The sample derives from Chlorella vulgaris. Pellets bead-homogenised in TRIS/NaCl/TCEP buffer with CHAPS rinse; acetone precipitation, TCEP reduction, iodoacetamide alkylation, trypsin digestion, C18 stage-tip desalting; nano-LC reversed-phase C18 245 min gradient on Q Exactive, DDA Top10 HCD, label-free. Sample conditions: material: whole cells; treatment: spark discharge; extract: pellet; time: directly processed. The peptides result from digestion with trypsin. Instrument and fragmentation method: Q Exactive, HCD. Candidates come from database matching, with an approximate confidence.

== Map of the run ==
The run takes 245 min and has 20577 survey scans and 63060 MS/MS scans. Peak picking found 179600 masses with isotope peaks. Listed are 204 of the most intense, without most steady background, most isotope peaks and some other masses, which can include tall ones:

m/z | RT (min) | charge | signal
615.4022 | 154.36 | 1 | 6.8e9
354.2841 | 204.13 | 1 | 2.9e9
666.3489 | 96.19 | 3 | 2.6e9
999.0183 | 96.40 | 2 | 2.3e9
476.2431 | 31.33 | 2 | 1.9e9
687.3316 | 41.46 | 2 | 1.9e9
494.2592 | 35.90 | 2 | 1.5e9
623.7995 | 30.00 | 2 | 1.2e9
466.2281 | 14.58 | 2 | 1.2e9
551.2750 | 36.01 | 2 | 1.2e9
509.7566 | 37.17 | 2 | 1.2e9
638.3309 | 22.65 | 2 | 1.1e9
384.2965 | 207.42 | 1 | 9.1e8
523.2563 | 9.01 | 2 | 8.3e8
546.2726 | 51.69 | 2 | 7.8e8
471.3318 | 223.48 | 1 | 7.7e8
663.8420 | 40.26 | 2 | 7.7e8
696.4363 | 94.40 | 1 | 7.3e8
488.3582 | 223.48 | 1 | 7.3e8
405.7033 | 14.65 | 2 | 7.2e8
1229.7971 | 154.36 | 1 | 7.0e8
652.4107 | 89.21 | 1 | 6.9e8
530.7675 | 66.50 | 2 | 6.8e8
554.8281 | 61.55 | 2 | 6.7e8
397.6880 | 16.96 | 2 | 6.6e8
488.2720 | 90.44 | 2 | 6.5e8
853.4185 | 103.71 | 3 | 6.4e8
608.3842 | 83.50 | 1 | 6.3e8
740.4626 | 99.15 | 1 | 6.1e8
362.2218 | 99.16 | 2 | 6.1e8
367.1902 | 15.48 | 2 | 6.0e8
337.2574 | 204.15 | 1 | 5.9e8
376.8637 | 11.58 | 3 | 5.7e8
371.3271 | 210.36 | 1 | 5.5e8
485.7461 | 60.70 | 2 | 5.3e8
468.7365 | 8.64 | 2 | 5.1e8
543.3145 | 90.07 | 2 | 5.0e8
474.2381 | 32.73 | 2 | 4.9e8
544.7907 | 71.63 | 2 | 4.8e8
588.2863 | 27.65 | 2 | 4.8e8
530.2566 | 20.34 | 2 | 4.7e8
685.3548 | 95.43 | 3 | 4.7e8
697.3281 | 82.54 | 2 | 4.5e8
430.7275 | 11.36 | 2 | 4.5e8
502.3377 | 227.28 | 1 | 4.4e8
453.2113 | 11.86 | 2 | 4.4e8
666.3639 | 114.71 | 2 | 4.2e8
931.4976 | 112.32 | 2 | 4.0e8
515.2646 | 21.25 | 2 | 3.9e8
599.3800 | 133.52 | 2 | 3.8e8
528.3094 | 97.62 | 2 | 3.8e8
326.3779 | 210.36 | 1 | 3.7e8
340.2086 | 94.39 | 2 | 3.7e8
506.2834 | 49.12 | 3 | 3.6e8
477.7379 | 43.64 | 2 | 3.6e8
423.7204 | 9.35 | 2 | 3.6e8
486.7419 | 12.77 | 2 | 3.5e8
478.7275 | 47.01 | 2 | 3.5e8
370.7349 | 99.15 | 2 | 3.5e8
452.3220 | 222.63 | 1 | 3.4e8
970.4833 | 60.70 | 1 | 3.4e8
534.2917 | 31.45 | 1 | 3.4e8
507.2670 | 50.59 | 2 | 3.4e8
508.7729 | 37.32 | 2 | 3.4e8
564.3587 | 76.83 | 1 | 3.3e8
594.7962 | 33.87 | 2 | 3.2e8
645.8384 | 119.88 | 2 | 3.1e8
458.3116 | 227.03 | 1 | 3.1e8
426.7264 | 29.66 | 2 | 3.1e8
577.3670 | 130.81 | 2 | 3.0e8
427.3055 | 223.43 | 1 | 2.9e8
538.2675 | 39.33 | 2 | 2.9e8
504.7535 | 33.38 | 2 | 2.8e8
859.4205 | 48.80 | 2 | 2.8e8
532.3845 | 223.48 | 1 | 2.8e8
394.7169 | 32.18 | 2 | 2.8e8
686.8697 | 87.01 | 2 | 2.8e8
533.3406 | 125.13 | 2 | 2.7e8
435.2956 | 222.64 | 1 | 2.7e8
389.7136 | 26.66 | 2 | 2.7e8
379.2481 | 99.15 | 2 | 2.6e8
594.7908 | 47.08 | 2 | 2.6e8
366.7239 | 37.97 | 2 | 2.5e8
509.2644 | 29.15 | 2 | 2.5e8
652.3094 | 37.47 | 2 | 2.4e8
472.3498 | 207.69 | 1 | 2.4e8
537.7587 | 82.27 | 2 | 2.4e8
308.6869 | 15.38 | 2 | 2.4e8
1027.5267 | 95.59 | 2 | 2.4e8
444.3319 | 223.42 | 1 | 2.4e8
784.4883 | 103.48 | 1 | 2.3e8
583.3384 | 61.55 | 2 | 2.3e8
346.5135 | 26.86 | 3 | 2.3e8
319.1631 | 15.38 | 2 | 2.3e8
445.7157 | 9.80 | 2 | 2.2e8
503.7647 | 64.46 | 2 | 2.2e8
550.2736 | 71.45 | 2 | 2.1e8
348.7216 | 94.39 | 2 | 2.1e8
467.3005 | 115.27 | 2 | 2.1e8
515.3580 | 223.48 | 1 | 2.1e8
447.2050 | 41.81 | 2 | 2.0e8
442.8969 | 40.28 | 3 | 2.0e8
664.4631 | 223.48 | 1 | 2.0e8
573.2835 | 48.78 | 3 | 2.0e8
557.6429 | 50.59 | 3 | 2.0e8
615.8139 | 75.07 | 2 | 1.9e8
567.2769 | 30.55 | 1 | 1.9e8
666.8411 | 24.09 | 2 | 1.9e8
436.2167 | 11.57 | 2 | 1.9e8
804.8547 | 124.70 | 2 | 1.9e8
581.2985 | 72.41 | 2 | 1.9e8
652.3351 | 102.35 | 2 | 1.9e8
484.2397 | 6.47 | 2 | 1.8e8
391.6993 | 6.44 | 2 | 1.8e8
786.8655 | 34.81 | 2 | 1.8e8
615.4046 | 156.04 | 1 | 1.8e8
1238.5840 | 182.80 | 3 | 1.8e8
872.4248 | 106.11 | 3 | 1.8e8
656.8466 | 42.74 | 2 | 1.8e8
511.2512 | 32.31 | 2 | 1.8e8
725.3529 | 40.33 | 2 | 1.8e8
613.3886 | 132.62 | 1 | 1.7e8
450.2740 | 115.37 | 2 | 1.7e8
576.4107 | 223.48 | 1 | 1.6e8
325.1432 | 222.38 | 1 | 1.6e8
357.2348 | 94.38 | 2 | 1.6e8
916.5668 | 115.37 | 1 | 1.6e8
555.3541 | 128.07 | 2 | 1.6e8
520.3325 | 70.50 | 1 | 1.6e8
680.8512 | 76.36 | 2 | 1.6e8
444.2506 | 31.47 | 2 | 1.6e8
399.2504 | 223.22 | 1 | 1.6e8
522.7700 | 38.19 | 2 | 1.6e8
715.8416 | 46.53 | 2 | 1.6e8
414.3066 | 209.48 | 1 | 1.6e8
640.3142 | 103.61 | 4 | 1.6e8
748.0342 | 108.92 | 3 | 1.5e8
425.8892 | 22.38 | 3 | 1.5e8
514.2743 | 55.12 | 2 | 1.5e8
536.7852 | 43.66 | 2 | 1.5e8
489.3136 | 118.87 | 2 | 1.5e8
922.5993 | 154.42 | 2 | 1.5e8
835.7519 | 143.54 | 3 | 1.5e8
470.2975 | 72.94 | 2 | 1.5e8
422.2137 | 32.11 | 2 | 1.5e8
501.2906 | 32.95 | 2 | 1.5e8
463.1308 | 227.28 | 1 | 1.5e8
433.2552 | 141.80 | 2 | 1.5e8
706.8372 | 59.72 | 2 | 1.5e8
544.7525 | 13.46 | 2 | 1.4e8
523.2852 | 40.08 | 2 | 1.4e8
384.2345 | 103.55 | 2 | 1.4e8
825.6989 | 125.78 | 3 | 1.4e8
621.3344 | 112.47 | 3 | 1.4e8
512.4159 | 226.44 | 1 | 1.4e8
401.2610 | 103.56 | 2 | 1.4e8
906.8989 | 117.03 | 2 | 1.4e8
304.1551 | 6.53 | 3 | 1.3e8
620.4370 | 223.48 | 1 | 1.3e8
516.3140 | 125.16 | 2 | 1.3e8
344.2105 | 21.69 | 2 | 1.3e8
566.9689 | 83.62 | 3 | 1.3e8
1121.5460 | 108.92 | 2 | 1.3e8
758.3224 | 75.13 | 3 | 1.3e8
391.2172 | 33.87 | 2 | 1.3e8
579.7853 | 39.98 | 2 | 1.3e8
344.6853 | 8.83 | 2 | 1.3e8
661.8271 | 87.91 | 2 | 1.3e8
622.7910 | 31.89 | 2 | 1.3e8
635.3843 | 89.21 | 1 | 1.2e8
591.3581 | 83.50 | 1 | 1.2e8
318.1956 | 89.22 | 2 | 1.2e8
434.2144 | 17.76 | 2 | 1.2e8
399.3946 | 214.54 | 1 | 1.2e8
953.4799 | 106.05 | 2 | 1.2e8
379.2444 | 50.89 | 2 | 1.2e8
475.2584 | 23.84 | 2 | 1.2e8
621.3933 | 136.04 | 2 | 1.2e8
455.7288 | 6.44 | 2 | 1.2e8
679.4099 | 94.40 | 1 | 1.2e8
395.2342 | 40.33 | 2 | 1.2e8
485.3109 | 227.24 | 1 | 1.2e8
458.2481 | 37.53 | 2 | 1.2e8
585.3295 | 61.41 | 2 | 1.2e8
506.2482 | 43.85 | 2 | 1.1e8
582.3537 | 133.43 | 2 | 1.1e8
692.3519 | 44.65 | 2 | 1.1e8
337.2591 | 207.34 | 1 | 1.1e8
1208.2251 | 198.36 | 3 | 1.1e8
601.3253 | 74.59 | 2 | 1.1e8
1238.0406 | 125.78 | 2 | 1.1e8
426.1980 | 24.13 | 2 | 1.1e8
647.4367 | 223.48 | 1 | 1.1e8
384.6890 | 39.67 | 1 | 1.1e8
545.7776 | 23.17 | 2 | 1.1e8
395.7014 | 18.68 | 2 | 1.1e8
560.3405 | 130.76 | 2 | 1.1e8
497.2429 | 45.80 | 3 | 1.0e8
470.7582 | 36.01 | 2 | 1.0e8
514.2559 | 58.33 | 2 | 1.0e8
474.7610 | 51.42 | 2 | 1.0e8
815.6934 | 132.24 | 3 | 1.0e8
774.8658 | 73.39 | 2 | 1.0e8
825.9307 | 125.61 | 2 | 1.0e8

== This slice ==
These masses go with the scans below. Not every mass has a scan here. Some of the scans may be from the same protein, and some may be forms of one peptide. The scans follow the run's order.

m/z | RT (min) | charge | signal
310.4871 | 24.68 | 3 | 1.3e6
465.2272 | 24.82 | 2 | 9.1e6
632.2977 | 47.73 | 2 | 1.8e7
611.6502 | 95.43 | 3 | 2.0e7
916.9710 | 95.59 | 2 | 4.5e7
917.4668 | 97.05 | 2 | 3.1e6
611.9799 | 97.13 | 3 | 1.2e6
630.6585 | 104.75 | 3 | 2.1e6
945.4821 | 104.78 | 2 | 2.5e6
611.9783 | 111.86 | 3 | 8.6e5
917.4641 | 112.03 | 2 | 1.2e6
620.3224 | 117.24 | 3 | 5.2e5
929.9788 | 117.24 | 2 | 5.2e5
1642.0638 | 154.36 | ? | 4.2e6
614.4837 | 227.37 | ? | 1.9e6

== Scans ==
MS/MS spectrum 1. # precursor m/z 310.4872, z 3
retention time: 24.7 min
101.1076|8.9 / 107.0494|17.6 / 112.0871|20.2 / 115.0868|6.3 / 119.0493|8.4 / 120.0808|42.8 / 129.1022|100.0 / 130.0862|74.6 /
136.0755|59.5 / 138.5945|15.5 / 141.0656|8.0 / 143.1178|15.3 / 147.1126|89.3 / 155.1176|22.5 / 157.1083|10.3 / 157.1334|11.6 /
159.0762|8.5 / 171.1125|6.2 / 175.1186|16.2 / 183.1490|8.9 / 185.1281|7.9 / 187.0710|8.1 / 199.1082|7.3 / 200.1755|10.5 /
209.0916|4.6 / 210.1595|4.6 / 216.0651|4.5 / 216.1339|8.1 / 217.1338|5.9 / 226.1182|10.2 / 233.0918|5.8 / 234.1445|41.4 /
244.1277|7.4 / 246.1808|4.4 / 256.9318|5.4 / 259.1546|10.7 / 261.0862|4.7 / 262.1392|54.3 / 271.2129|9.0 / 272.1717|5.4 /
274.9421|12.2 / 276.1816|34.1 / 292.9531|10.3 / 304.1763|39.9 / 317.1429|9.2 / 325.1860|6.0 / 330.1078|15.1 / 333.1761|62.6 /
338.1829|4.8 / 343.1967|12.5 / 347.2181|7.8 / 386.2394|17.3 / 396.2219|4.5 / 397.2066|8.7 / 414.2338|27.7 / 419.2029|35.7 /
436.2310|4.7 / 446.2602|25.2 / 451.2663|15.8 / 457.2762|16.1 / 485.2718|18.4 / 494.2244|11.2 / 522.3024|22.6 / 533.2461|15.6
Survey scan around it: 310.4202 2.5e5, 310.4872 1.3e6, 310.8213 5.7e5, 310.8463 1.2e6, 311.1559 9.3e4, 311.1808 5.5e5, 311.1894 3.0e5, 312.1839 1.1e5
Rank 1: RFDNYSK
Conf.: good
Other contenders: n/a
From: Photosystem I reaction center subunit III (D9Q98_006041, A0A9D4TWZ9)
Peak annotations: immonium K (101.1076); immonium R-NH3 (112.0871); immonium F (120.0808); y1-H2O (129.1022); y1-NH3 (130.0862); immonium Y (136.0755); y1 (147.1126); y3++ (199.1082); y2-H2O (216.1339); y2 (234.1445); a2 (276.1816); b2 (304.1763); y3 (397.2066); b3 (419.2029); y4-NH3 (494.2244); b4 (533.2461)
Probably mixed in: KVDAALADK [z=3] - y2 (262.1392); y3 (333.1761); b3 (343.1967); b4 (414.2338); y4 (446.2602); b5 (485.2718)

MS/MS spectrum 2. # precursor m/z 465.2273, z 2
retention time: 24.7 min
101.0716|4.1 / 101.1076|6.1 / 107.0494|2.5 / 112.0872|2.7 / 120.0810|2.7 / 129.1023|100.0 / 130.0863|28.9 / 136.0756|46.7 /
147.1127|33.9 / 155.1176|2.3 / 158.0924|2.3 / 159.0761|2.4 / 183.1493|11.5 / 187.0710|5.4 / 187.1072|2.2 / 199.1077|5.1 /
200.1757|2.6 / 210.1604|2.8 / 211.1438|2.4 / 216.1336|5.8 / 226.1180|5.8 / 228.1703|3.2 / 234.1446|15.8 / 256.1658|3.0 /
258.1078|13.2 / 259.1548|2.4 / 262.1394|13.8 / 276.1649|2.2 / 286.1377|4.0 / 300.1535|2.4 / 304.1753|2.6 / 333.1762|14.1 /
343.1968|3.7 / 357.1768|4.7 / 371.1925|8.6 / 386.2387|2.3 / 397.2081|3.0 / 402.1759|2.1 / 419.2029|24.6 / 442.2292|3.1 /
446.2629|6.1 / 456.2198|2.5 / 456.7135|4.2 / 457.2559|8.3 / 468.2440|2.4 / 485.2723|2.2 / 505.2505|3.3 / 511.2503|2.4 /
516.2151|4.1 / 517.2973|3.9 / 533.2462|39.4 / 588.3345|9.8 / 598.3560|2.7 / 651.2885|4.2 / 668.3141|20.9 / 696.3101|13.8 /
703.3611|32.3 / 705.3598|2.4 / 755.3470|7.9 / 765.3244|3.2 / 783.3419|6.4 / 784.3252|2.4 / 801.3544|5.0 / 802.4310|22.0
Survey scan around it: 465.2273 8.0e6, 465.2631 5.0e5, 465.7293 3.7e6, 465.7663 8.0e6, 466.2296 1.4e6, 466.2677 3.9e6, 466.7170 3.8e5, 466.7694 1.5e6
Same neutral mass as scan 1, at another charge and at about the same time. Recurring here: that scan's b2, b3, b4, y1, y2 and y3.
Rank 1: RFDNYSK
Conf.: firm
Other contenders: n/a
From: Photosystem I reaction center subunit III (D9Q98_006041, A0A9D4TWZ9)
Peak annotations: immonium K (101.1076); immonium R-NH3 (112.0872); immonium F (120.0810); y1-H2O (129.1023); y1-NH3 (130.0863); immonium Y (136.0756); y1 (147.1127); y2-H2O (216.1336); y2 (234.1446); b2 (304.1753); y3 (397.2081); b3-NH3 (402.1759); b3 (419.2029); p-H2O++ (456.2198); p-NH3++ (456.7135); a4 (505.2505); y4 (511.2503); b4-NH3 (516.2151); b4 (533.2462); a5 (668.3141); b5 (696.3101); a6 (755.3470); b6-H2O (765.3244); b6 (783.3419)
Probably mixed in: KVDAALADK [z=2] - b2 (228.1703); y2 (262.1394); y3 (333.1762); b3 (343.1968); y4 (446.2629); b5 (485.2723); y5 (517.2973); y6 (588.3345); b6 (598.3560); y7 (703.3611); y8 (802.4310)

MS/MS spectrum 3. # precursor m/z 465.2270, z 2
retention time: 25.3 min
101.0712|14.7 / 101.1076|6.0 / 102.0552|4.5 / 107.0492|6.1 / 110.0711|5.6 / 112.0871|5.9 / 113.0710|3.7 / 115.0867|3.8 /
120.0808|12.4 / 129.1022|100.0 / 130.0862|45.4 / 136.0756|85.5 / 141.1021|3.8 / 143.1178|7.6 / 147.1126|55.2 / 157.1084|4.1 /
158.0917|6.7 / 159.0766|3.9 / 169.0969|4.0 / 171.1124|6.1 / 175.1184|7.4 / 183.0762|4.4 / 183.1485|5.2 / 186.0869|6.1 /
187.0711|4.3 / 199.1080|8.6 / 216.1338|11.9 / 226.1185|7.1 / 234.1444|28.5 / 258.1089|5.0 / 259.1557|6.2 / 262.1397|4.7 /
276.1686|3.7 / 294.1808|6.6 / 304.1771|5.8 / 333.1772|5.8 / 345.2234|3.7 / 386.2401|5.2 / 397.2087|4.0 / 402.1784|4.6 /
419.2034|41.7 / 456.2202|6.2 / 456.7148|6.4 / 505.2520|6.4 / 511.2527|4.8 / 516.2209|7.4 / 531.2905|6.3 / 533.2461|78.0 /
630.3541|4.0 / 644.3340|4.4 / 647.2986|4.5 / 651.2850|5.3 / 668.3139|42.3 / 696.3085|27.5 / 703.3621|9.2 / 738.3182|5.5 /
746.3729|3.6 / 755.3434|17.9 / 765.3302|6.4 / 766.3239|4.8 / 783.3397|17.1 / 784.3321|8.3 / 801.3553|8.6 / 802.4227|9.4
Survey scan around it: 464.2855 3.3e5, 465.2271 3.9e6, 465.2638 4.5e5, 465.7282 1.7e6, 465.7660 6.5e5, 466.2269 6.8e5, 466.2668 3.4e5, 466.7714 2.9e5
Same neutral mass as scan 1, at another charge. Recurring here: that scan's b2, b3, b4, y1, y2 and y3.
Rank 1: RFDNYSK
Conf.: firm
Other contenders: n/a
From: Photosystem I reaction center subunit III (D9Q98_006041, A0A9D4TWZ9)
Peak annotations: immonium K (101.1076); immonium R-NH3 (112.0871); immonium F (120.0808); y1-H2O (129.1022); y1-NH3 (130.0862); immonium Y (136.0756); y1 (147.1126); y2-H2O (216.1338); y2 (234.1444); b2 (304.1771); y3 (397.2087); b3-NH3 (402.1784); b3 (419.2034); p-H2O++ (456.2202); p-NH3++ (456.7148); a4 (505.2520); y4 (511.2527); b4-NH3 (516.2209); b4 (533.2461); a5 (668.3139); b5 (696.3085); a6 (755.3434); b6-H2O (765.3302); b6 (783.3397)

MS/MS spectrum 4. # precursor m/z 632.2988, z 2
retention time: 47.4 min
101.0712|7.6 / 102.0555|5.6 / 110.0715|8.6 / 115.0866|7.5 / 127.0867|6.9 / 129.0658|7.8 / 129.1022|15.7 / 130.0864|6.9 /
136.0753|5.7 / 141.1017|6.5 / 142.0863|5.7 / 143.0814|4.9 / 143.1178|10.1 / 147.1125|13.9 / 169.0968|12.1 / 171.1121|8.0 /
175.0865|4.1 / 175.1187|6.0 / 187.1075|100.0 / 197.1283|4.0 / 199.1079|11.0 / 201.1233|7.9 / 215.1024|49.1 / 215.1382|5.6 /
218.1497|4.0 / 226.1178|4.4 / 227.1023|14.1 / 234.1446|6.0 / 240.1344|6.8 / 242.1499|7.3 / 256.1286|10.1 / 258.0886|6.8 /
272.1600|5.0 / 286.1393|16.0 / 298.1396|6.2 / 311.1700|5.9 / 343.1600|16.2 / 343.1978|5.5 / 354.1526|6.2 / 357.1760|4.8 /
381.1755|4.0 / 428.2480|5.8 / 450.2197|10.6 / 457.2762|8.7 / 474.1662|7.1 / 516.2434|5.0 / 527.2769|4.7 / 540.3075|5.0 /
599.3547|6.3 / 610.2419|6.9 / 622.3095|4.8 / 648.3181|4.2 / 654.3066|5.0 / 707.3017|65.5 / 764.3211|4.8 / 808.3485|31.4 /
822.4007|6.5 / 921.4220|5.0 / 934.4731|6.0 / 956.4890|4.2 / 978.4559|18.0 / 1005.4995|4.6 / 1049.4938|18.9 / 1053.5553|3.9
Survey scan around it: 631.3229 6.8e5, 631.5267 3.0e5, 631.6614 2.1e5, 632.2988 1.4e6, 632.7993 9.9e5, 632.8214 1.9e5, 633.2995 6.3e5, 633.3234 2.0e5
Rank 1: DVAGLTPC[Carbamidomethyl]SESK
Conf.: firm
Other contenders: n/a
From: Photosystem I reaction center subunit III (D9Q98_006041, A0A9D4TWZ9)
Peak annotations: int. AG-CO (101.0712); immonium E (102.0555); int. AG (129.0658); y1-H2O (129.1022); y1-NH3 (130.0864); int. VA-CO (143.1178); y1 (147.1125); int. VA (171.1121); a2 (187.1075); int. LT-H2O (197.1283); int. TP (199.1079); b2 (215.1024); int. LT (215.1382); y2 (234.1446); int. AGL (242.1499); int. PC[Carbamidomethyl] (258.0886); int. GLT (272.1600); b3 (286.1393); b4 (343.1600); int. AGLT (343.1978); y6++ (354.1526); y4 (450.2197); int. PC[Carbamidomethyl]SE (474.1662); y10-H2O++ (516.2434); y6 (707.3017); y7 (808.3485); y9 (978.4559); y10 (1049.4938)

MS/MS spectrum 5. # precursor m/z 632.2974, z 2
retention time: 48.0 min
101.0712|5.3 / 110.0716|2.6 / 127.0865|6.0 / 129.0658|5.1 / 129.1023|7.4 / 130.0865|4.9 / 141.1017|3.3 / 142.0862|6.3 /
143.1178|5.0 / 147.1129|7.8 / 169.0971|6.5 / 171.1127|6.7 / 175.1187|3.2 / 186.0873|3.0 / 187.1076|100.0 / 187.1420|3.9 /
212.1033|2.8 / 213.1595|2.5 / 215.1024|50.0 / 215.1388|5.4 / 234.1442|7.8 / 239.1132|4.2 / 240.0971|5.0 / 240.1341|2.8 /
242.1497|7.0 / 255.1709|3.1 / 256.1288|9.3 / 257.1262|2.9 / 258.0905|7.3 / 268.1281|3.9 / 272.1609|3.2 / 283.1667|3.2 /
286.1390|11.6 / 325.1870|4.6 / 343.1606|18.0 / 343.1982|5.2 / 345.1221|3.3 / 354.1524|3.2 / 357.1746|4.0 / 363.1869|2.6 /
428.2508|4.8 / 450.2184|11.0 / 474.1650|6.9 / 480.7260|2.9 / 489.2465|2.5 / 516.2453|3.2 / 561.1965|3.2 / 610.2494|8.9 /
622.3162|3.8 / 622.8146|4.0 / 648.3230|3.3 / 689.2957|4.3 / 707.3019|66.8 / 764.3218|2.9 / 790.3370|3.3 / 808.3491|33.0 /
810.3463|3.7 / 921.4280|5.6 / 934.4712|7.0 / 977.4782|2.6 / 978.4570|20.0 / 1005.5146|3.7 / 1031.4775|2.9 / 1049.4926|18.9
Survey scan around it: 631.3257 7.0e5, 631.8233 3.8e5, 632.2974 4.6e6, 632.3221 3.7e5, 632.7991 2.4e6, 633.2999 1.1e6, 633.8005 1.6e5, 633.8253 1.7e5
The same precursor as scan 4. Shared peaks include that scan's y1, y2, y4, y6, y6++, y7, y9 and y10.
Rank 1: DVAGLTPC[Carbamidomethyl]SESK
Conf.: firm
Other contenders: n/a
From: Photosystem I reaction center subunit III (D9Q98_006041, A0A9D4TWZ9)
Peak annotations: int. AG-CO (101.0712); int. AG (129.0658); y1-H2O (129.1023); y1-NH3 (130.0865); int. VA-CO (143.1178); y1 (147.1129); int. VA (171.1127); a2 (187.1076); int. LT-CO (187.1420); b2 (215.1024); int. LT (215.1388); y2 (234.1442); int. AGL (242.1497); int. PC[Carbamidomethyl] (258.0905); b3-H2O (268.1281); int. GLT (272.1609); b3 (286.1390); b4 (343.1606); int. AGLT (343.1982); int. PC[Carbamidomethyl]S (345.1221); y6++ (354.1524); y3 (363.1869); y4 (450.2184); int. PC[Carbamidomethyl]SE (474.1650); y9-H2O++ (480.7260); y10-H2O++ (516.2453); int. PC[Carbamidomethyl]SES (561.1965); y5 (610.2494); y6-H2O (689.2957); y6 (707.3019); y7-H2O (790.3370); y7 (808.3491); y8 (921.4280); y9 (978.4570); y10-H2O (1031.4775); y10 (1049.4926)

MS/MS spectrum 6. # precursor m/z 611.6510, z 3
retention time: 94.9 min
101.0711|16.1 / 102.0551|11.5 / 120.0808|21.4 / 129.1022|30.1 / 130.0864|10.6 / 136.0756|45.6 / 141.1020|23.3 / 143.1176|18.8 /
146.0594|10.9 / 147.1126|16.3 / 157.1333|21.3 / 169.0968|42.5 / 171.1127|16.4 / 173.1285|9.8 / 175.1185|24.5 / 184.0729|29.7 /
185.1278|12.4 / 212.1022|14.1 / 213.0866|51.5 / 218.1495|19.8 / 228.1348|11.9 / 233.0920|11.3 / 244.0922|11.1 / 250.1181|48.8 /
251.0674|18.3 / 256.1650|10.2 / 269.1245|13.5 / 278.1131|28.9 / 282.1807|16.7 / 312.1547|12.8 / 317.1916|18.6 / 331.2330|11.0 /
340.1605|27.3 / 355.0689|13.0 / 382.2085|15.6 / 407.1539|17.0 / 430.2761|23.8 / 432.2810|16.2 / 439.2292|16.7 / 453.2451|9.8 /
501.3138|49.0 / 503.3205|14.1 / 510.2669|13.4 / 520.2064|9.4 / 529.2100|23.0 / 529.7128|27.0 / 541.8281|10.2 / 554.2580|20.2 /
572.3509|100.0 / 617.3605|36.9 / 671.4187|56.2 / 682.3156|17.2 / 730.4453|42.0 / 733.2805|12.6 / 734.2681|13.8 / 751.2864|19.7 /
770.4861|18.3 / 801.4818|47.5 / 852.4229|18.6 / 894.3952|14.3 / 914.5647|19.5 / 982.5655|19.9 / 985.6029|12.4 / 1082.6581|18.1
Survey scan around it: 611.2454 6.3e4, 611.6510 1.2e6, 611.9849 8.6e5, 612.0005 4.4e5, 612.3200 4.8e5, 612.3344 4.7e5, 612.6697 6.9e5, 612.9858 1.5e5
Rank 1: NYEADSAPALALNATIAK
Conf.: firm
Other contenders: n/a
From: Photosystem I reaction center subunit III (D9Q98_006041, A0A9D4TWZ9)
Peak annotations: immonium E (102.0551); y1-H2O (129.1022); y1-NH3 (130.0864); immonium Y (136.0756); y1 (147.1126); y2 (218.1495); a2 (250.1181); int. ALA (256.1650); b2 (278.1131); int. PAL (282.1807); y3 (331.2330); b3 (407.1539); y4 (432.2810); y5 (503.3205); y11++ (541.8281); y6 (617.3605); y7 (730.4453); b7-H2O (733.2805); b7-NH3 (734.2681); b7 (751.2864); y8 (801.4818); y9 (914.5647); y10 (985.6029); y11 (1082.6581)

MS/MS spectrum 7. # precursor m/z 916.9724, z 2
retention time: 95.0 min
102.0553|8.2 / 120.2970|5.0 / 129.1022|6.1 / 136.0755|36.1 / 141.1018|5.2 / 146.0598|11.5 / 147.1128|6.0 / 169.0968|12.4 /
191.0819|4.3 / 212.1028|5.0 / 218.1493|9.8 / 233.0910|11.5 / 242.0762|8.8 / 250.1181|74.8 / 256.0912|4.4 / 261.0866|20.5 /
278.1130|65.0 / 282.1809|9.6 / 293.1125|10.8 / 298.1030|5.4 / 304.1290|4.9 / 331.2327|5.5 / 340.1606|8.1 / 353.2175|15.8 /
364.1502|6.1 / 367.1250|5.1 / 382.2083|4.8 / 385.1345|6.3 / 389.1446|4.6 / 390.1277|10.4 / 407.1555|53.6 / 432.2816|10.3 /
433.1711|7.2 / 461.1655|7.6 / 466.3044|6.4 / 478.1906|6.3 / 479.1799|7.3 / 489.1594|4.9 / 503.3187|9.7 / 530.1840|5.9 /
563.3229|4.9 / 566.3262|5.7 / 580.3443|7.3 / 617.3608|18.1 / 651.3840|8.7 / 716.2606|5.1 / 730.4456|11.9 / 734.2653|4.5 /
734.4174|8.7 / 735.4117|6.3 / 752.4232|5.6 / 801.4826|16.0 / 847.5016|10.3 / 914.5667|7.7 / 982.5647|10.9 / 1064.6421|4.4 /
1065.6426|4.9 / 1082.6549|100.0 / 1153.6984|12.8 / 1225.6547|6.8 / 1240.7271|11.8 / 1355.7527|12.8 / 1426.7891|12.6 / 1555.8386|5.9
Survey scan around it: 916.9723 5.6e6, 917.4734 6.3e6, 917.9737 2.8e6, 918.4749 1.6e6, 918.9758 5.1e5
The same neutral mass as scan 6, at another charge and at about the same time. The peaks in common include that scan's y3, y4, y5, y6, y7, y8, y9 and y11.
Rank 1: NYEADSAPALALNATIAK
Conf.: firm
Other contenders: n/a
From: Photosystem I reaction center subunit III (D9Q98_006041, A0A9D4TWZ9)
Peak annotations: immonium E (102.0553); y1-H2O (129.1022); immonium Y (136.0755); int. AP-CO (141.1018); y1 (147.1128); int. AP (169.0968); y2 (218.1493); a2 (250.1181); b2-NH3 (261.0866); b2 (278.1130); int. PAL (282.1809); int. YE (293.1125); y3 (331.2327); int. APAL (353.2175); int. YEA (364.1502); b3-H2O (389.1446); b3-NH3 (390.1277); b3 (407.1555); y4 (432.2816); b4-NH3 (461.1655); int. PALAL (466.3044); b4 (478.1906); int. YEAD (479.1799); y5 (503.3187); int. PALALN (580.3443); y6 (617.3608); y7 (730.4456); b7-NH3 (734.2653); y8 (801.4826); y9 (914.5667); y11-H2O (1064.6421); y11-H2O isotope (1065.6426); y11 (1082.6549); y12 (1153.6984); y13 (1240.7271); y14 (1355.7527); y15 (1426.7891); y16 (1555.8386)

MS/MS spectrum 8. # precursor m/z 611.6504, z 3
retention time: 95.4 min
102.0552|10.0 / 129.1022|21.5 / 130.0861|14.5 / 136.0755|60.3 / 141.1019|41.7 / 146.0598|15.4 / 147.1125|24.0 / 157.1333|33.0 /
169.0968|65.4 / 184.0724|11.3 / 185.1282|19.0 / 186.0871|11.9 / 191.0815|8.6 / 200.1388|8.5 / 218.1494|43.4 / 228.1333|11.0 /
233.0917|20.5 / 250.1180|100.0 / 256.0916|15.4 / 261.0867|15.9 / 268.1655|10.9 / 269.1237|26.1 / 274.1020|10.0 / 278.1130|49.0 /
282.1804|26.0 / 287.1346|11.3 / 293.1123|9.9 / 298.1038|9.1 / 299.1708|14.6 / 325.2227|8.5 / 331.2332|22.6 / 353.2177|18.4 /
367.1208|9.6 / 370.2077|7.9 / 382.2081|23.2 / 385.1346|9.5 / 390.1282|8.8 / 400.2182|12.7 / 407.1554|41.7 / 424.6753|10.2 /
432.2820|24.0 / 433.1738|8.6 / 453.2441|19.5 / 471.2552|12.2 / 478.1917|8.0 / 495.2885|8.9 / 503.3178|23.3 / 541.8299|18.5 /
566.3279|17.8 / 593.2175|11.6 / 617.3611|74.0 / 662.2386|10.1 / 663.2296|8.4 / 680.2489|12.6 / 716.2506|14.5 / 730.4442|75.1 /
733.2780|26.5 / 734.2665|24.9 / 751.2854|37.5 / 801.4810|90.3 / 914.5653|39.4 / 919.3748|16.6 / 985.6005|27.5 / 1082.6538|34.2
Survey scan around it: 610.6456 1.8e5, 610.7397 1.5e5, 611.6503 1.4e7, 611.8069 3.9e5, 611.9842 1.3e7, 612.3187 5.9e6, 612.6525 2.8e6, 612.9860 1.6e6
The same neutral mass as scan 7, at another charge and at about the same time. Shared peaks include that scan's y3, y4, y5, y6, y7, y8, y9 and y11.
Rank 1: NYEADSAPALALNATIAK
Conf.: firm
Other contenders: n/a
From: Photosystem I reaction center subunit III (D9Q98_006041, A0A9D4TWZ9)
Peak annotations: immonium E (102.0552); y1-H2O (129.1022); y1-NH3 (130.0861); immonium Y (136.0755); int. AP-CO (141.1019); y1 (147.1125); int. AL-CO (157.1333); int. AP (169.0968); int. AL (185.1282); int. NA (186.0871); y2-H2O (200.1388); y2 (218.1494); int. LN (228.1333); a2 (250.1180); int. ADS-H2O (256.0916); b2-NH3 (261.0867); int. NAT-H2O (269.1237); int. ADS (274.1020); b2 (278.1130); int. PAL (282.1804); int. NAT (287.1346); int. YE (293.1123); int. ALN (299.1708); y3 (331.2332); int. APAL (353.2177); int. ALNA (370.2077); b3-NH3 (390.1282); int. LNAT (400.2182); b3 (407.1554); y4 (432.2820); b4 (478.1917); y5 (503.3178); y11++ (541.8299); b5 (593.2175); y6 (617.3611); b6-H2O (662.2386); b6-NH3 (663.2296); b6 (680.2489); y7 (730.4442); b7-H2O (733.2780); b7-NH3 (734.2665); b7 (751.2854); y8 (801.4810); y9 (914.5653); b9 (919.3748); y10 (985.6005); y11 (1082.6538)

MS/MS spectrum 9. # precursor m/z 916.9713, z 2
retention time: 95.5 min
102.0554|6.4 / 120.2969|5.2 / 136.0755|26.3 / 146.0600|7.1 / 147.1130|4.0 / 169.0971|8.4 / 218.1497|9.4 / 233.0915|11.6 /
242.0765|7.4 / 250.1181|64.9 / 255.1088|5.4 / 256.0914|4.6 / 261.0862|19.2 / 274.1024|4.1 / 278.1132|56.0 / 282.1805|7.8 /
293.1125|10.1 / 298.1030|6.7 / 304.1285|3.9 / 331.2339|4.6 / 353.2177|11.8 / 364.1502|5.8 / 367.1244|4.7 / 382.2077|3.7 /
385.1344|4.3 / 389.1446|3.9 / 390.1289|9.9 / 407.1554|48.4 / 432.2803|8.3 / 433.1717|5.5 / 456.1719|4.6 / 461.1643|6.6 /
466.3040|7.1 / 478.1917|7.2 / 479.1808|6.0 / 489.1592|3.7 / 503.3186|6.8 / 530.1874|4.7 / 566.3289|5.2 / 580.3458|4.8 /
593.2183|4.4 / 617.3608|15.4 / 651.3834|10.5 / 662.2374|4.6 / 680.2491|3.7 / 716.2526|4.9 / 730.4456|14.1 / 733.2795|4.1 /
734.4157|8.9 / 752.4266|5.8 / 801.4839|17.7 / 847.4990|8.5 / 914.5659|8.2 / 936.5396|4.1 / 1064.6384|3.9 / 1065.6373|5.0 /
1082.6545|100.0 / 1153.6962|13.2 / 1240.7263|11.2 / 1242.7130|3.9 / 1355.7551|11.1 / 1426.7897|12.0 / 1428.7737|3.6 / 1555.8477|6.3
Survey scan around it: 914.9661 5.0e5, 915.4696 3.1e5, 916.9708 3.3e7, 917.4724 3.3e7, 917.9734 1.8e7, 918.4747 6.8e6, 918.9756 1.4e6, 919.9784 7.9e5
Same neutral mass as scan 8, in a different charge state and at about the same time. The peaks in common include scan 8's y3, y4, y5, y6, y7, y8, y9 and y11.
Rank 1: NYEADSAPALALNATIAK
Conf.: firm
Other contenders: n/a
From: Photosystem I reaction center subunit III (D9Q98_006041, A0A9D4TWZ9)
Peak annotations: immonium E (102.0554); immonium Y (136.0755); y1 (147.1130); int. AP (169.0971); y2 (218.1497); a2 (250.1181); int. ADS-H2O (256.0914); b2-NH3 (261.0862); int. ADS (274.1024); b2 (278.1132); int. PAL (282.1805); int. YE (293.1125); y3 (331.2339); int. APAL (353.2177); int. YEA (364.1502); b3-H2O (389.1446); b3-NH3 (390.1289); b3 (407.1554); y4 (432.2803); b4-NH3 (461.1643); int. PALAL (466.3040); b4 (478.1917); int. YEAD (479.1808); y5 (503.3186); int. PALALN (580.3458); b5 (593.2183); y6 (617.3608); b6-H2O (662.2374); b6 (680.2491); y7 (730.4456); b7-H2O (733.2795); y8 (801.4839); y9 (914.5659); y11-H2O (1064.6384); y11-NH3 (1065.6373); y11 (1082.6545); y12 (1153.6962); y13 (1240.7263); y14 (1355.7551); y15 (1426.7897)

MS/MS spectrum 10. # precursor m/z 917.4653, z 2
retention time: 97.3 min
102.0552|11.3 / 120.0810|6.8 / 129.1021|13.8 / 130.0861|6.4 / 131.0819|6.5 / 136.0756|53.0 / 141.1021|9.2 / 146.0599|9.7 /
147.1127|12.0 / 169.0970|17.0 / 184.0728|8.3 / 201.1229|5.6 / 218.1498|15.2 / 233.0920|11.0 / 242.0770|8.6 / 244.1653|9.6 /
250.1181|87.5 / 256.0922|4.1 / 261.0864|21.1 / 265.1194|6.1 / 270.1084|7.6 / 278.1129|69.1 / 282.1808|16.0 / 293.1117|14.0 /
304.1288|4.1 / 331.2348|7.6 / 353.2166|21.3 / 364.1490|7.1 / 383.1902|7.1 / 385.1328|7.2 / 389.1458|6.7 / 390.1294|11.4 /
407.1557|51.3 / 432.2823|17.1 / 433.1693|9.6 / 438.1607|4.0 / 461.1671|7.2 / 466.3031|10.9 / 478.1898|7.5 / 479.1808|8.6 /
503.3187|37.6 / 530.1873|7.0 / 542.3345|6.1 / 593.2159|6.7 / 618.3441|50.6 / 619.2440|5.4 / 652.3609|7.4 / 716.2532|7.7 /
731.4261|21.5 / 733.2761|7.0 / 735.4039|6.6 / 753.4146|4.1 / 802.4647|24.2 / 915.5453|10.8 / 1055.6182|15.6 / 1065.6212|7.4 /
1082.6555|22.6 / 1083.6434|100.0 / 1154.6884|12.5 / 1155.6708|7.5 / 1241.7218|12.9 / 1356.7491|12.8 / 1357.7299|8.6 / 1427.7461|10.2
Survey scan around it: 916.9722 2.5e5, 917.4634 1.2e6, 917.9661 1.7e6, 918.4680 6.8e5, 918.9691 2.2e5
Compared with scan 6, this peptide measures about 0.98 Da heavier. The peaks in common include that scan's b2, b3, y1, y2, y3, y4 and y5. Shifted by that mass: scan 6's y6 to 618.3441, y7 to 731.4261, y8 to 802.4647, y9 to 915.5453, y11 to 1083.6434.
Rank 1: NYEADSAPALALN[Deamidated]ATIAK
Conf.: firm
Other contenders: n/a
From: Photosystem I reaction center subunit III (D9Q98_006041, A0A9D4TWZ9)
Peak annotations: immonium E (102.0552); y1-H2O (129.1021); y1-NH3 (130.0861); immonium Y (136.0756); int. AP-CO (141.1021); y1 (147.1127); int. AP (169.0970); y2-NH3 (201.1229); y2 (218.1498); a2 (250.1181); b2-NH3 (261.0864); int. YE-CO (265.1194); b2 (278.1129); int. PAL (282.1808); int. YE (293.1117); y3 (331.2348); int. APAL (353.2166); int. YEA (364.1490); b3-H2O (389.1458); b3-NH3 (390.1294); b3 (407.1557); y4 (432.2823); b4-NH3 (461.1671); int. PALAL (466.3031); b4 (478.1898); y5 (503.3187); y11++ (542.3345); b5 (593.2159); y6 (618.3441); y7 (731.4261); b7-H2O (733.2761); y8 (802.4647); y9 (915.5453); y11-H2O (1065.6212); y11 (1083.6434); y12 (1154.6884); y13 (1241.7218); y14 (1356.7491); y15 (1427.7461)

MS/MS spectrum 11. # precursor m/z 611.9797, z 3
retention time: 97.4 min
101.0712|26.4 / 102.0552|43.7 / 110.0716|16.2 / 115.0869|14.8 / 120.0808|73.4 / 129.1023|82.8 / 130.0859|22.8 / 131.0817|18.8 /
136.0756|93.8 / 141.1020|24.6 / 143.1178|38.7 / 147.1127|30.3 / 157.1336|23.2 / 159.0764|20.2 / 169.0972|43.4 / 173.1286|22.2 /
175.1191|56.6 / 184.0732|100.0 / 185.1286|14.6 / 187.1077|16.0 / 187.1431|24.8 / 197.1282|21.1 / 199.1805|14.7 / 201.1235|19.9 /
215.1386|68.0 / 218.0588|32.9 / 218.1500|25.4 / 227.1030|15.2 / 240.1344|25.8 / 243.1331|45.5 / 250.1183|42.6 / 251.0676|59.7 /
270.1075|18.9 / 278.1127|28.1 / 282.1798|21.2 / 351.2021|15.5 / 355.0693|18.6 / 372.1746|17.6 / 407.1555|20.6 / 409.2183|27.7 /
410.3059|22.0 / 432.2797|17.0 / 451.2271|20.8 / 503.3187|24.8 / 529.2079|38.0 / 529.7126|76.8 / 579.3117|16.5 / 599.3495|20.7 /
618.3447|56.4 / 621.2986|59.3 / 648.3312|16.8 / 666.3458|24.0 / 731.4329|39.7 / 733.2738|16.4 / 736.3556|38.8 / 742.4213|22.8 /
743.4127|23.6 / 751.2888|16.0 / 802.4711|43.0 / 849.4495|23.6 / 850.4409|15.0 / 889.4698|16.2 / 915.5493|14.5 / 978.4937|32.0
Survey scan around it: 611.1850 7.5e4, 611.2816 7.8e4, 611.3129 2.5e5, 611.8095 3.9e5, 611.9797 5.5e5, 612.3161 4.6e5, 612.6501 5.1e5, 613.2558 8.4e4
The same neutral mass as scan 10, at another charge and at about the same time. Recurring here: scan 10's y1, y2, y4, y5, y6, y7, y8 and y9.
Rank 1: NYEADSAPALALN[Deamidated]ATIAK
Conf.: firm
Other contenders: n/a
From: Photosystem I reaction center subunit III (D9Q98_006041, A0A9D4TWZ9)
Peak annotations: immonium E (102.0552); y1-H2O (129.1023); y1-NH3 (130.0859); immonium Y (136.0756); y1 (147.1127); y2-NH3 (201.1235); y2 (218.1500); int. APA (240.1344); a2 (250.1183); b2 (278.1127); int. PAL (282.1798); b3 (407.1555); y4 (432.2797); y5 (503.3187); y6 (618.3447); y7 (731.4329); b7-H2O (733.2738); b7 (751.2888); y8 (802.4711); y9 (915.5493)

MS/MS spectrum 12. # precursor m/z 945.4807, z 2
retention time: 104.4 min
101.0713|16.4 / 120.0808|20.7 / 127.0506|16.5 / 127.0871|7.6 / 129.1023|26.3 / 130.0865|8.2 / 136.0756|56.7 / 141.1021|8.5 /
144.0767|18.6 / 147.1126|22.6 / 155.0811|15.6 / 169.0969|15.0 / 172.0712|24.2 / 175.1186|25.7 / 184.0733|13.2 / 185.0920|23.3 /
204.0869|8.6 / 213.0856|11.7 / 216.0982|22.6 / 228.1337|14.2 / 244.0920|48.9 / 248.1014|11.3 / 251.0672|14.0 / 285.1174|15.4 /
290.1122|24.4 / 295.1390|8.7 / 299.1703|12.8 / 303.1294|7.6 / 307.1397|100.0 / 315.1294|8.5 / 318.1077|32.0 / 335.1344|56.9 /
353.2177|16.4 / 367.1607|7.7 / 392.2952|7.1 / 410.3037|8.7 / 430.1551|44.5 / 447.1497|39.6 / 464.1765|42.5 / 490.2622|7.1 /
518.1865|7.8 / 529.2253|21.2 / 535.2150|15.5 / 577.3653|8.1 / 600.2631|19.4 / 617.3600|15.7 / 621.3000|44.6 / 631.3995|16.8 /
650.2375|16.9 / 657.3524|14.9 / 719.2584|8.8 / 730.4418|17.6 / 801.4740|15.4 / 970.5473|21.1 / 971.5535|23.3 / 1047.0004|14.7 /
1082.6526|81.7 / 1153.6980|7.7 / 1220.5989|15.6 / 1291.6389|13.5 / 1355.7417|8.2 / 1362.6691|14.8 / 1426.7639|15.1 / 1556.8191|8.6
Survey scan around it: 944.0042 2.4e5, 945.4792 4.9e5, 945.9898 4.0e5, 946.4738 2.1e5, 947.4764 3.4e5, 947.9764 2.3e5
Against scan 6, this peptide measures about 57.02 Da heavier. The peaks in common include scan 6's y1, y6, y7, y8 and y11. Shifted by that mass: scan 6's b2 to 335.1344, b3 to 464.1765.
Rank 1: [Carbamidomethyl]-NYEADSAPALALNATIAK
Conf.: fair
Other contenders: n/a
From: Photosystem I reaction center subunit III (D9Q98_006041, A0A9D4TWZ9), if the peptide is right
Peak annotations: y1-H2O (129.1023); y1-NH3 (130.0865); immonium Y (136.0756); int. AP-CO (141.1021); a1 (144.0767); y1 (147.1126); int. AP (169.0969); b1 (172.0712); int. LN (228.1337); int. ALN (299.1703); a2 (307.1397); b2-NH3 (318.1077); b2 (335.1344); int. APAL (353.2177); b3-NH3 (447.1497); b3 (464.1765); b4-NH3 (518.1865); b4 (535.2150); y6 (617.3600); b5 (650.2375); b6-H2O (719.2584); y7 (730.4418); y8 (801.4740); y11 (1082.6526); y12 (1153.6980); y14 (1355.7417); y15 (1426.7639)

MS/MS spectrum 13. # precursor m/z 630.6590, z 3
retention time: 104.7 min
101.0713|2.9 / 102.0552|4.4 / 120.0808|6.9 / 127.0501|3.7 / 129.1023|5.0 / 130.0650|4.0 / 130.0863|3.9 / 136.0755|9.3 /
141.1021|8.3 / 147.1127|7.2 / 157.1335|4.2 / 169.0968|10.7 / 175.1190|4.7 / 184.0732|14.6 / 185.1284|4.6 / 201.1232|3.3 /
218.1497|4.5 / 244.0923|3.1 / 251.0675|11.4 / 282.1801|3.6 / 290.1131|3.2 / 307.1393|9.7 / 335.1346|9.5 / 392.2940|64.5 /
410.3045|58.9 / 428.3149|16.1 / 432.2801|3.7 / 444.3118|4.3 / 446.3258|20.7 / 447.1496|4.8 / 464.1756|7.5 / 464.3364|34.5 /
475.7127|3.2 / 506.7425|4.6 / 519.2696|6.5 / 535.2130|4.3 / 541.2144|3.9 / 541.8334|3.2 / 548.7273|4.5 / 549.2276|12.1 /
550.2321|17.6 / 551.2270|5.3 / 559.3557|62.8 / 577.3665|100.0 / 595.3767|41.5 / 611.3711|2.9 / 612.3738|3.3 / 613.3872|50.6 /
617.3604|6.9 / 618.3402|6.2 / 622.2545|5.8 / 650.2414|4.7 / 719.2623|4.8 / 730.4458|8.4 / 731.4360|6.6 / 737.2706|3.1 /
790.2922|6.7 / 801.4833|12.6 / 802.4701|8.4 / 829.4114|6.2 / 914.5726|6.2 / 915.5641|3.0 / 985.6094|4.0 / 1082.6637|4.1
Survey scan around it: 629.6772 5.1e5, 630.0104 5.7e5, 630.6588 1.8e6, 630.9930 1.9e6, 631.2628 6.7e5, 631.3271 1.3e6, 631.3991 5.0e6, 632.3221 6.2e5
Against scan 6, the neutral mass is about 57.02 Da heavier. Recurring here: that scan's y4, y6, y7, y8, y9, y10, y11 and y11++. Moved by the same mass: that scan's b2 to 335.1346, b3 to 464.1756.
Rank 1: [Carbamidomethyl]-NYEADSAPALALNATIAK
Conf.: fair
Other contenders: n/a
From: Photosystem I reaction center subunit III (D9Q98_006041, A0A9D4TWZ9), if the peptide is right
Peak annotations: immonium E (102.0552); y1-H2O (129.1023); y1-NH3 (130.0863); immonium Y (136.0755); y1 (147.1127); y2-NH3 (201.1232); y2 (218.1497); a2 (307.1393); b2 (335.1346); y4 (432.2801); b3-NH3 (447.1496); b3 (464.1756); b4 (535.2130); y11++ (541.8334); y6 (617.3604); b5 (650.2414); b6-H2O (719.2623); y7 (730.4458); b6 (737.2706); b7-H2O (790.2922); y8 (801.4833); y9 (914.5726); y10 (985.6094); y11 (1082.6637)

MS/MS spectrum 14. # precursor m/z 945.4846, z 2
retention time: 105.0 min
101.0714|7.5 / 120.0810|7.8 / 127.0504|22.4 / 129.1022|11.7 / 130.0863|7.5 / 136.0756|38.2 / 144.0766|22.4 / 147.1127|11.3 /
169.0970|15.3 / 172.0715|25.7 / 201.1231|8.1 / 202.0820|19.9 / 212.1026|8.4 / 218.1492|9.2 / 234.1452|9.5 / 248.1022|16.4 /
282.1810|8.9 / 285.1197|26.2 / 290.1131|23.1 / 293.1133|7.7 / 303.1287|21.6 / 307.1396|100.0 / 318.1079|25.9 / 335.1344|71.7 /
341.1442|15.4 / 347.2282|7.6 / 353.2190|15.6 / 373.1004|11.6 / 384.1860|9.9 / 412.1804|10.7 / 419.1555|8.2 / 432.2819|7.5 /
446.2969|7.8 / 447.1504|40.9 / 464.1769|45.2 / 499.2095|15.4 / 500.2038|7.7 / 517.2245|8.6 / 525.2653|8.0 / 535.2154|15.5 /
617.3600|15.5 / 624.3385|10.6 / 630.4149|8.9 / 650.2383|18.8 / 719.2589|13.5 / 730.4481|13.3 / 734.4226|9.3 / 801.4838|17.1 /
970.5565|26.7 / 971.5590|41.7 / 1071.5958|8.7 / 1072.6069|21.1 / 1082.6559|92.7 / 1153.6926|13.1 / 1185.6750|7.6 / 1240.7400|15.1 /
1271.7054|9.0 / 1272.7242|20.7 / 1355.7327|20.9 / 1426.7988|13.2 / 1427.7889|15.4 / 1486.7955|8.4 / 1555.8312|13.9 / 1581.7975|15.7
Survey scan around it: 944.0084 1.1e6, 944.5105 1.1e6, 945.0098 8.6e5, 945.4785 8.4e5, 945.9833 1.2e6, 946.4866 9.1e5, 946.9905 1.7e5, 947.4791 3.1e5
Compared with scan 6, the neutral mass is about 57.02 Da heavier. Recurring here: that scan's y1, y2, y4, y6, y7, y8 and y11. Shifted by that mass: scan 6's b2 to 335.1344, b3 to 464.1769.
Rank 1: [Carbamidomethyl]-NYEADSAPALALNATIAK
Conf.: fair
Other contenders: n/a
From: Photosystem I reaction center subunit III (D9Q98_006041, A0A9D4TWZ9), if the peptide is right
Peak annotations: y1-H2O (129.1022); y1-NH3 (130.0863); immonium Y (136.0756); a1 (144.0766); y1 (147.1127); int. AP (169.0970); b1 (172.0715); y2-NH3 (201.1231); y2 (218.1492); int. PAL (282.1810); int. YE (293.1133); a2 (307.1396); b2-NH3 (318.1079); b2 (335.1344); int. APAL (353.2190); y4 (432.2819); b3-NH3 (447.1504); b3 (464.1769); b4 (535.2154); y6 (617.3600); b5 (650.2383); b6-H2O (719.2589); y7 (730.4481); y8 (801.4838); y11 (1082.6559); y12 (1153.6926); y15 (1426.7988); y16 (1555.8312)

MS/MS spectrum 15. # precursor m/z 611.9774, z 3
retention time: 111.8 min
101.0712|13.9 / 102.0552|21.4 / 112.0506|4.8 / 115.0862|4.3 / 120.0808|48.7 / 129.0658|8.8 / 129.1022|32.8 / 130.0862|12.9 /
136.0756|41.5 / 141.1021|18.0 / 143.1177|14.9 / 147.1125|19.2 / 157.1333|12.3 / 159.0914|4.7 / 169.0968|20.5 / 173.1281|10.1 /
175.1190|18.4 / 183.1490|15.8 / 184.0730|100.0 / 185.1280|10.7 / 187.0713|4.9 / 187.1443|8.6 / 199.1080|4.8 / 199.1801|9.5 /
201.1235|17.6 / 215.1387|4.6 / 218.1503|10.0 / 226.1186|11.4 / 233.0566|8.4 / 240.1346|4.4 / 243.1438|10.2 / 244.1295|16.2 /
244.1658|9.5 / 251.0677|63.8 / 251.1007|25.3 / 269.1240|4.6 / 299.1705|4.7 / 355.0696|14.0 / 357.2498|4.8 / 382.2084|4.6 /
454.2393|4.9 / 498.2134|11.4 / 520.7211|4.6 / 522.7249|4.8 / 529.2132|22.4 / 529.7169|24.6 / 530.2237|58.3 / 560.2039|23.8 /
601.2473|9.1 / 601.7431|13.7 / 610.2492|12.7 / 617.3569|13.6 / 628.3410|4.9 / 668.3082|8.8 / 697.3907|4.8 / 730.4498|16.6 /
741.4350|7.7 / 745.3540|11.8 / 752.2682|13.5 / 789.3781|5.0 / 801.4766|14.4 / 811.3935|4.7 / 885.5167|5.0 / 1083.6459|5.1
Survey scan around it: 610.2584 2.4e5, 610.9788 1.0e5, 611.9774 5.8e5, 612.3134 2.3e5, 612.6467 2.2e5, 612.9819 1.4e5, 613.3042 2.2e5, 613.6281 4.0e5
Compared with scan 6, the neutral mass is about 0.98 Da heavier. Shared peaks include scan 6's y1, y2, y6, y7 and y8. Moved by the same mass: that scan's b7 to 752.2682.
Rank 1: N[Deamidated]YEADSAPALALNATIAK
Conf.: fair
Other contenders: n/a
From: Photosystem I reaction center subunit III (D9Q98_006041, A0A9D4TWZ9), if the peptide is right
Peak annotations: immonium E (102.0552); y1-H2O (129.1022); y1-NH3 (130.0862); immonium Y (136.0756); y1 (147.1125); y2-NH3 (201.1235); y2 (218.1503); a2 (251.1007); y6 (617.3569); y7 (730.4498); b7 (752.2682); y8 (801.4766)

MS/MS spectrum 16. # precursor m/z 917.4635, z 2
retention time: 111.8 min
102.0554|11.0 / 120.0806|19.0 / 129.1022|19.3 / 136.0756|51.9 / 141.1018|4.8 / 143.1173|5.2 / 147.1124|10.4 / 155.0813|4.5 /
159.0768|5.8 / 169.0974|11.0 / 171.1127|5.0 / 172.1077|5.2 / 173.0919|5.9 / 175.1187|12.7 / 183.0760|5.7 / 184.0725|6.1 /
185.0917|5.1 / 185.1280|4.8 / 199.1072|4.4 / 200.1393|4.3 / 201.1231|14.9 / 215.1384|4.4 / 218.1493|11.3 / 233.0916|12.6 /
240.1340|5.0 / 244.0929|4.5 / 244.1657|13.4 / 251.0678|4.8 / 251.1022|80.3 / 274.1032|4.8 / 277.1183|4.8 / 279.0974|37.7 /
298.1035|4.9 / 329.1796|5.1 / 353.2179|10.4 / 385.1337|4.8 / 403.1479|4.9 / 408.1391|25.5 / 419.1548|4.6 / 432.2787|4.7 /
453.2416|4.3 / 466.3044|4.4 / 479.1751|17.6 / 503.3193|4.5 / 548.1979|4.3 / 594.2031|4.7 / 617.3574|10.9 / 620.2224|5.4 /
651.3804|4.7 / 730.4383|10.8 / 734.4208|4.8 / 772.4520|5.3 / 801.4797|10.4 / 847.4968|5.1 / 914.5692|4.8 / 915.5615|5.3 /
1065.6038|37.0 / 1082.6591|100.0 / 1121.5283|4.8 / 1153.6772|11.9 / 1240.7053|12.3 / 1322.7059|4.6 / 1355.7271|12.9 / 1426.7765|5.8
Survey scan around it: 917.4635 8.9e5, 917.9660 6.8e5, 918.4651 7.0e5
The same precursor as scan 10, but 15 min later. A modification may sit on another residue here, which would move the fragments between the two sites. Shared peaks include scan 10's y1, y2, y4 and y5.
Rank 1: N[Deamidated]YEADSAPALALNATIAK
Conf.: good
Other contenders: n/a
From: Photosystem I reaction center subunit III (D9Q98_006041, A0A9D4TWZ9)
Peak annotations: immonium E (102.0554); y1-H2O (129.1022); immonium Y (136.0756); int. AP-CO (141.1018); y1 (147.1124); int. AT-H2O (155.0813); int. SA (159.0768); int. AP (169.0974); int. AT (173.0919); int. AL (185.1280); y2-H2O (200.1393); y2-NH3 (201.1231); int. TI (215.1384); y2 (218.1493); int. APA (240.1340); a2 (251.1022); int. ADS (274.1032); b2 (279.0974); int. APAL (353.2179); b3 (408.1391); y4 (432.2787); b4 (479.1751); y5 (503.3193); b5 (594.2031); y6 (617.3574); y7 (730.4383); y8 (801.4797); y9 (914.5692); y11 (1082.6591); y12 (1153.6772); y13 (1240.7053); y14 (1355.7271); y15 (1426.7765)

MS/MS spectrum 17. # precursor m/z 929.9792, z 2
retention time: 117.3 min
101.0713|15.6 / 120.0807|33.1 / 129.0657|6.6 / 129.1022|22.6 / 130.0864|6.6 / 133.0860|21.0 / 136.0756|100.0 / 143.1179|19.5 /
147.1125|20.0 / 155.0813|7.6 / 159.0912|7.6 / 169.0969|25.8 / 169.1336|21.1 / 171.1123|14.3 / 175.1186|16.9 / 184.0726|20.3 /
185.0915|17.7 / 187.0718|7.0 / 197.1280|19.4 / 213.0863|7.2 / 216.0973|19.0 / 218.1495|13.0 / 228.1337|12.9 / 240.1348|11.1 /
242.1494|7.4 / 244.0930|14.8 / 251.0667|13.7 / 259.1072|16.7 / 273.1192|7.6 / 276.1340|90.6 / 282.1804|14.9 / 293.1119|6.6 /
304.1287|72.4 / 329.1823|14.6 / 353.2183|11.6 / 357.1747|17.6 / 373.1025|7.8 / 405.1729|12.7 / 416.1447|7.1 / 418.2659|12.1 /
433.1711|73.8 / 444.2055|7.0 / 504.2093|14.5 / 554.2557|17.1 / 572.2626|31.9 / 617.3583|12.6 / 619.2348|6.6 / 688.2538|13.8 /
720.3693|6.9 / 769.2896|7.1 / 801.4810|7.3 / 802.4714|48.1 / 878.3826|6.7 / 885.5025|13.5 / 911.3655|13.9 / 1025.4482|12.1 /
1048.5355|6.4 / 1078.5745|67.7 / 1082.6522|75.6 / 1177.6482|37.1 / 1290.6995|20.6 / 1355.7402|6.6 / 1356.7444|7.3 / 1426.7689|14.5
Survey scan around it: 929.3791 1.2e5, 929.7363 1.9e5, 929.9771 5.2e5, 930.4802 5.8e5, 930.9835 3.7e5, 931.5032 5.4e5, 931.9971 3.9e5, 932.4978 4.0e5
Relative to scan 6, this peptide measures about 26.01 Da heavier. The peaks in common include that scan's y1, y2, y6, y8 and y11. Moved by the same mass: that scan's b2 to 304.1287, b3 to 433.1711.
Rank 1: [Delta:H(2)C(2)]-NYEADSAPALALNATIAK
Conf.: good
Other contenders: n/a
From: Photosystem I reaction center subunit III (D9Q98_006041, A0A9D4TWZ9)
Peak annotations: y1-H2O (129.1022); y1-NH3 (130.0864); immonium Y (136.0756); y1 (147.1125); int. AP (169.0969); int. AD (187.0718); y2 (218.1495); int. LN (228.1337); int. APA (240.1348); a2 (276.1340); int. PAL (282.1804); int. YE (293.1119); b2 (304.1287); int. APAL (353.2183); a3 (405.1729); b3-NH3 (416.1447); b3 (433.1711); b4 (504.2093); y6 (617.3583); b5 (619.2348); b6-H2O (688.2538); y8 (801.4810); y11 (1082.6522); y14 (1355.7402); y14 isotope (1356.7444)

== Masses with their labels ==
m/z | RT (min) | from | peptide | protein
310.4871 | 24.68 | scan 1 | RFDNYSK | Photosystem I reaction center subunit III (A0A9D4TWZ9)
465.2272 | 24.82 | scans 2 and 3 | RFDNYSK | Photosystem I reaction center subunit III (A0A9D4TWZ9)
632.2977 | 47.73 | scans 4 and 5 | DVAGLTPC[Carbamidomethyl]SESK | Photosystem I reaction center subunit III (A0A9D4TWZ9)
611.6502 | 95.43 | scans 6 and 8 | NYEADSAPALALNATIAK | Photosystem I reaction center subunit III (A0A9D4TWZ9)
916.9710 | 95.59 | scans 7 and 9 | NYEADSAPALALNATIAK | Photosystem I reaction center subunit III (A0A9D4TWZ9)
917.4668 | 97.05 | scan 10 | NYEADSAPALALN[Deamidated]ATIAK | Photosystem I reaction center subunit III (A0A9D4TWZ9)
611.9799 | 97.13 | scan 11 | NYEADSAPALALN[Deamidated]ATIAK | Photosystem I reaction center subunit III (A0A9D4TWZ9)
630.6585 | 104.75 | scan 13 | [Carbamidomethyl]-NYEADSAPALALNATIAK (uncertain) | Photosystem I reaction center subunit III (A0A9D4TWZ9), if the peptide is right
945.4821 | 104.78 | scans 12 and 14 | [Carbamidomethyl]-NYEADSAPALALNATIAK (uncertain) | Photosystem I reaction center subunit III (A0A9D4TWZ9), if the peptide is right
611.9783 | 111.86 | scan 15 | N[Deamidated]YEADSAPALALNATIAK (uncertain) | Photosystem I reaction center subunit III (A0A9D4TWZ9), if the peptide is right
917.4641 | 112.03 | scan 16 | N[Deamidated]YEADSAPALALNATIAK | Photosystem I reaction center subunit III (A0A9D4TWZ9)
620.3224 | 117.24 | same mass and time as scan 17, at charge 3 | [Delta:H(2)C(2)]-NYEADSAPALALNATIAK | Photosystem I reaction center subunit III (A0A9D4TWZ9)
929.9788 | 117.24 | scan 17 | [Delta:H(2)C(2)]-NYEADSAPALALNATIAK | Photosystem I reaction center subunit III (A0A9D4TWZ9)
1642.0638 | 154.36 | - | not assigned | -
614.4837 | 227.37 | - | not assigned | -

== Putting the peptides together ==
- Scans 1, 2, 3, 4, 5, 6, 7, 8, 9, 10, 11, 16 and 17: 3 peptides of Photosystem I reaction center subunit III (D9Q98_006041, A0A9D4TWZ9). These scans cover residues 74-85, 104-121 and 125-131 of its 234 residues. Scans 12, 13, 14 and 15 may belong here too.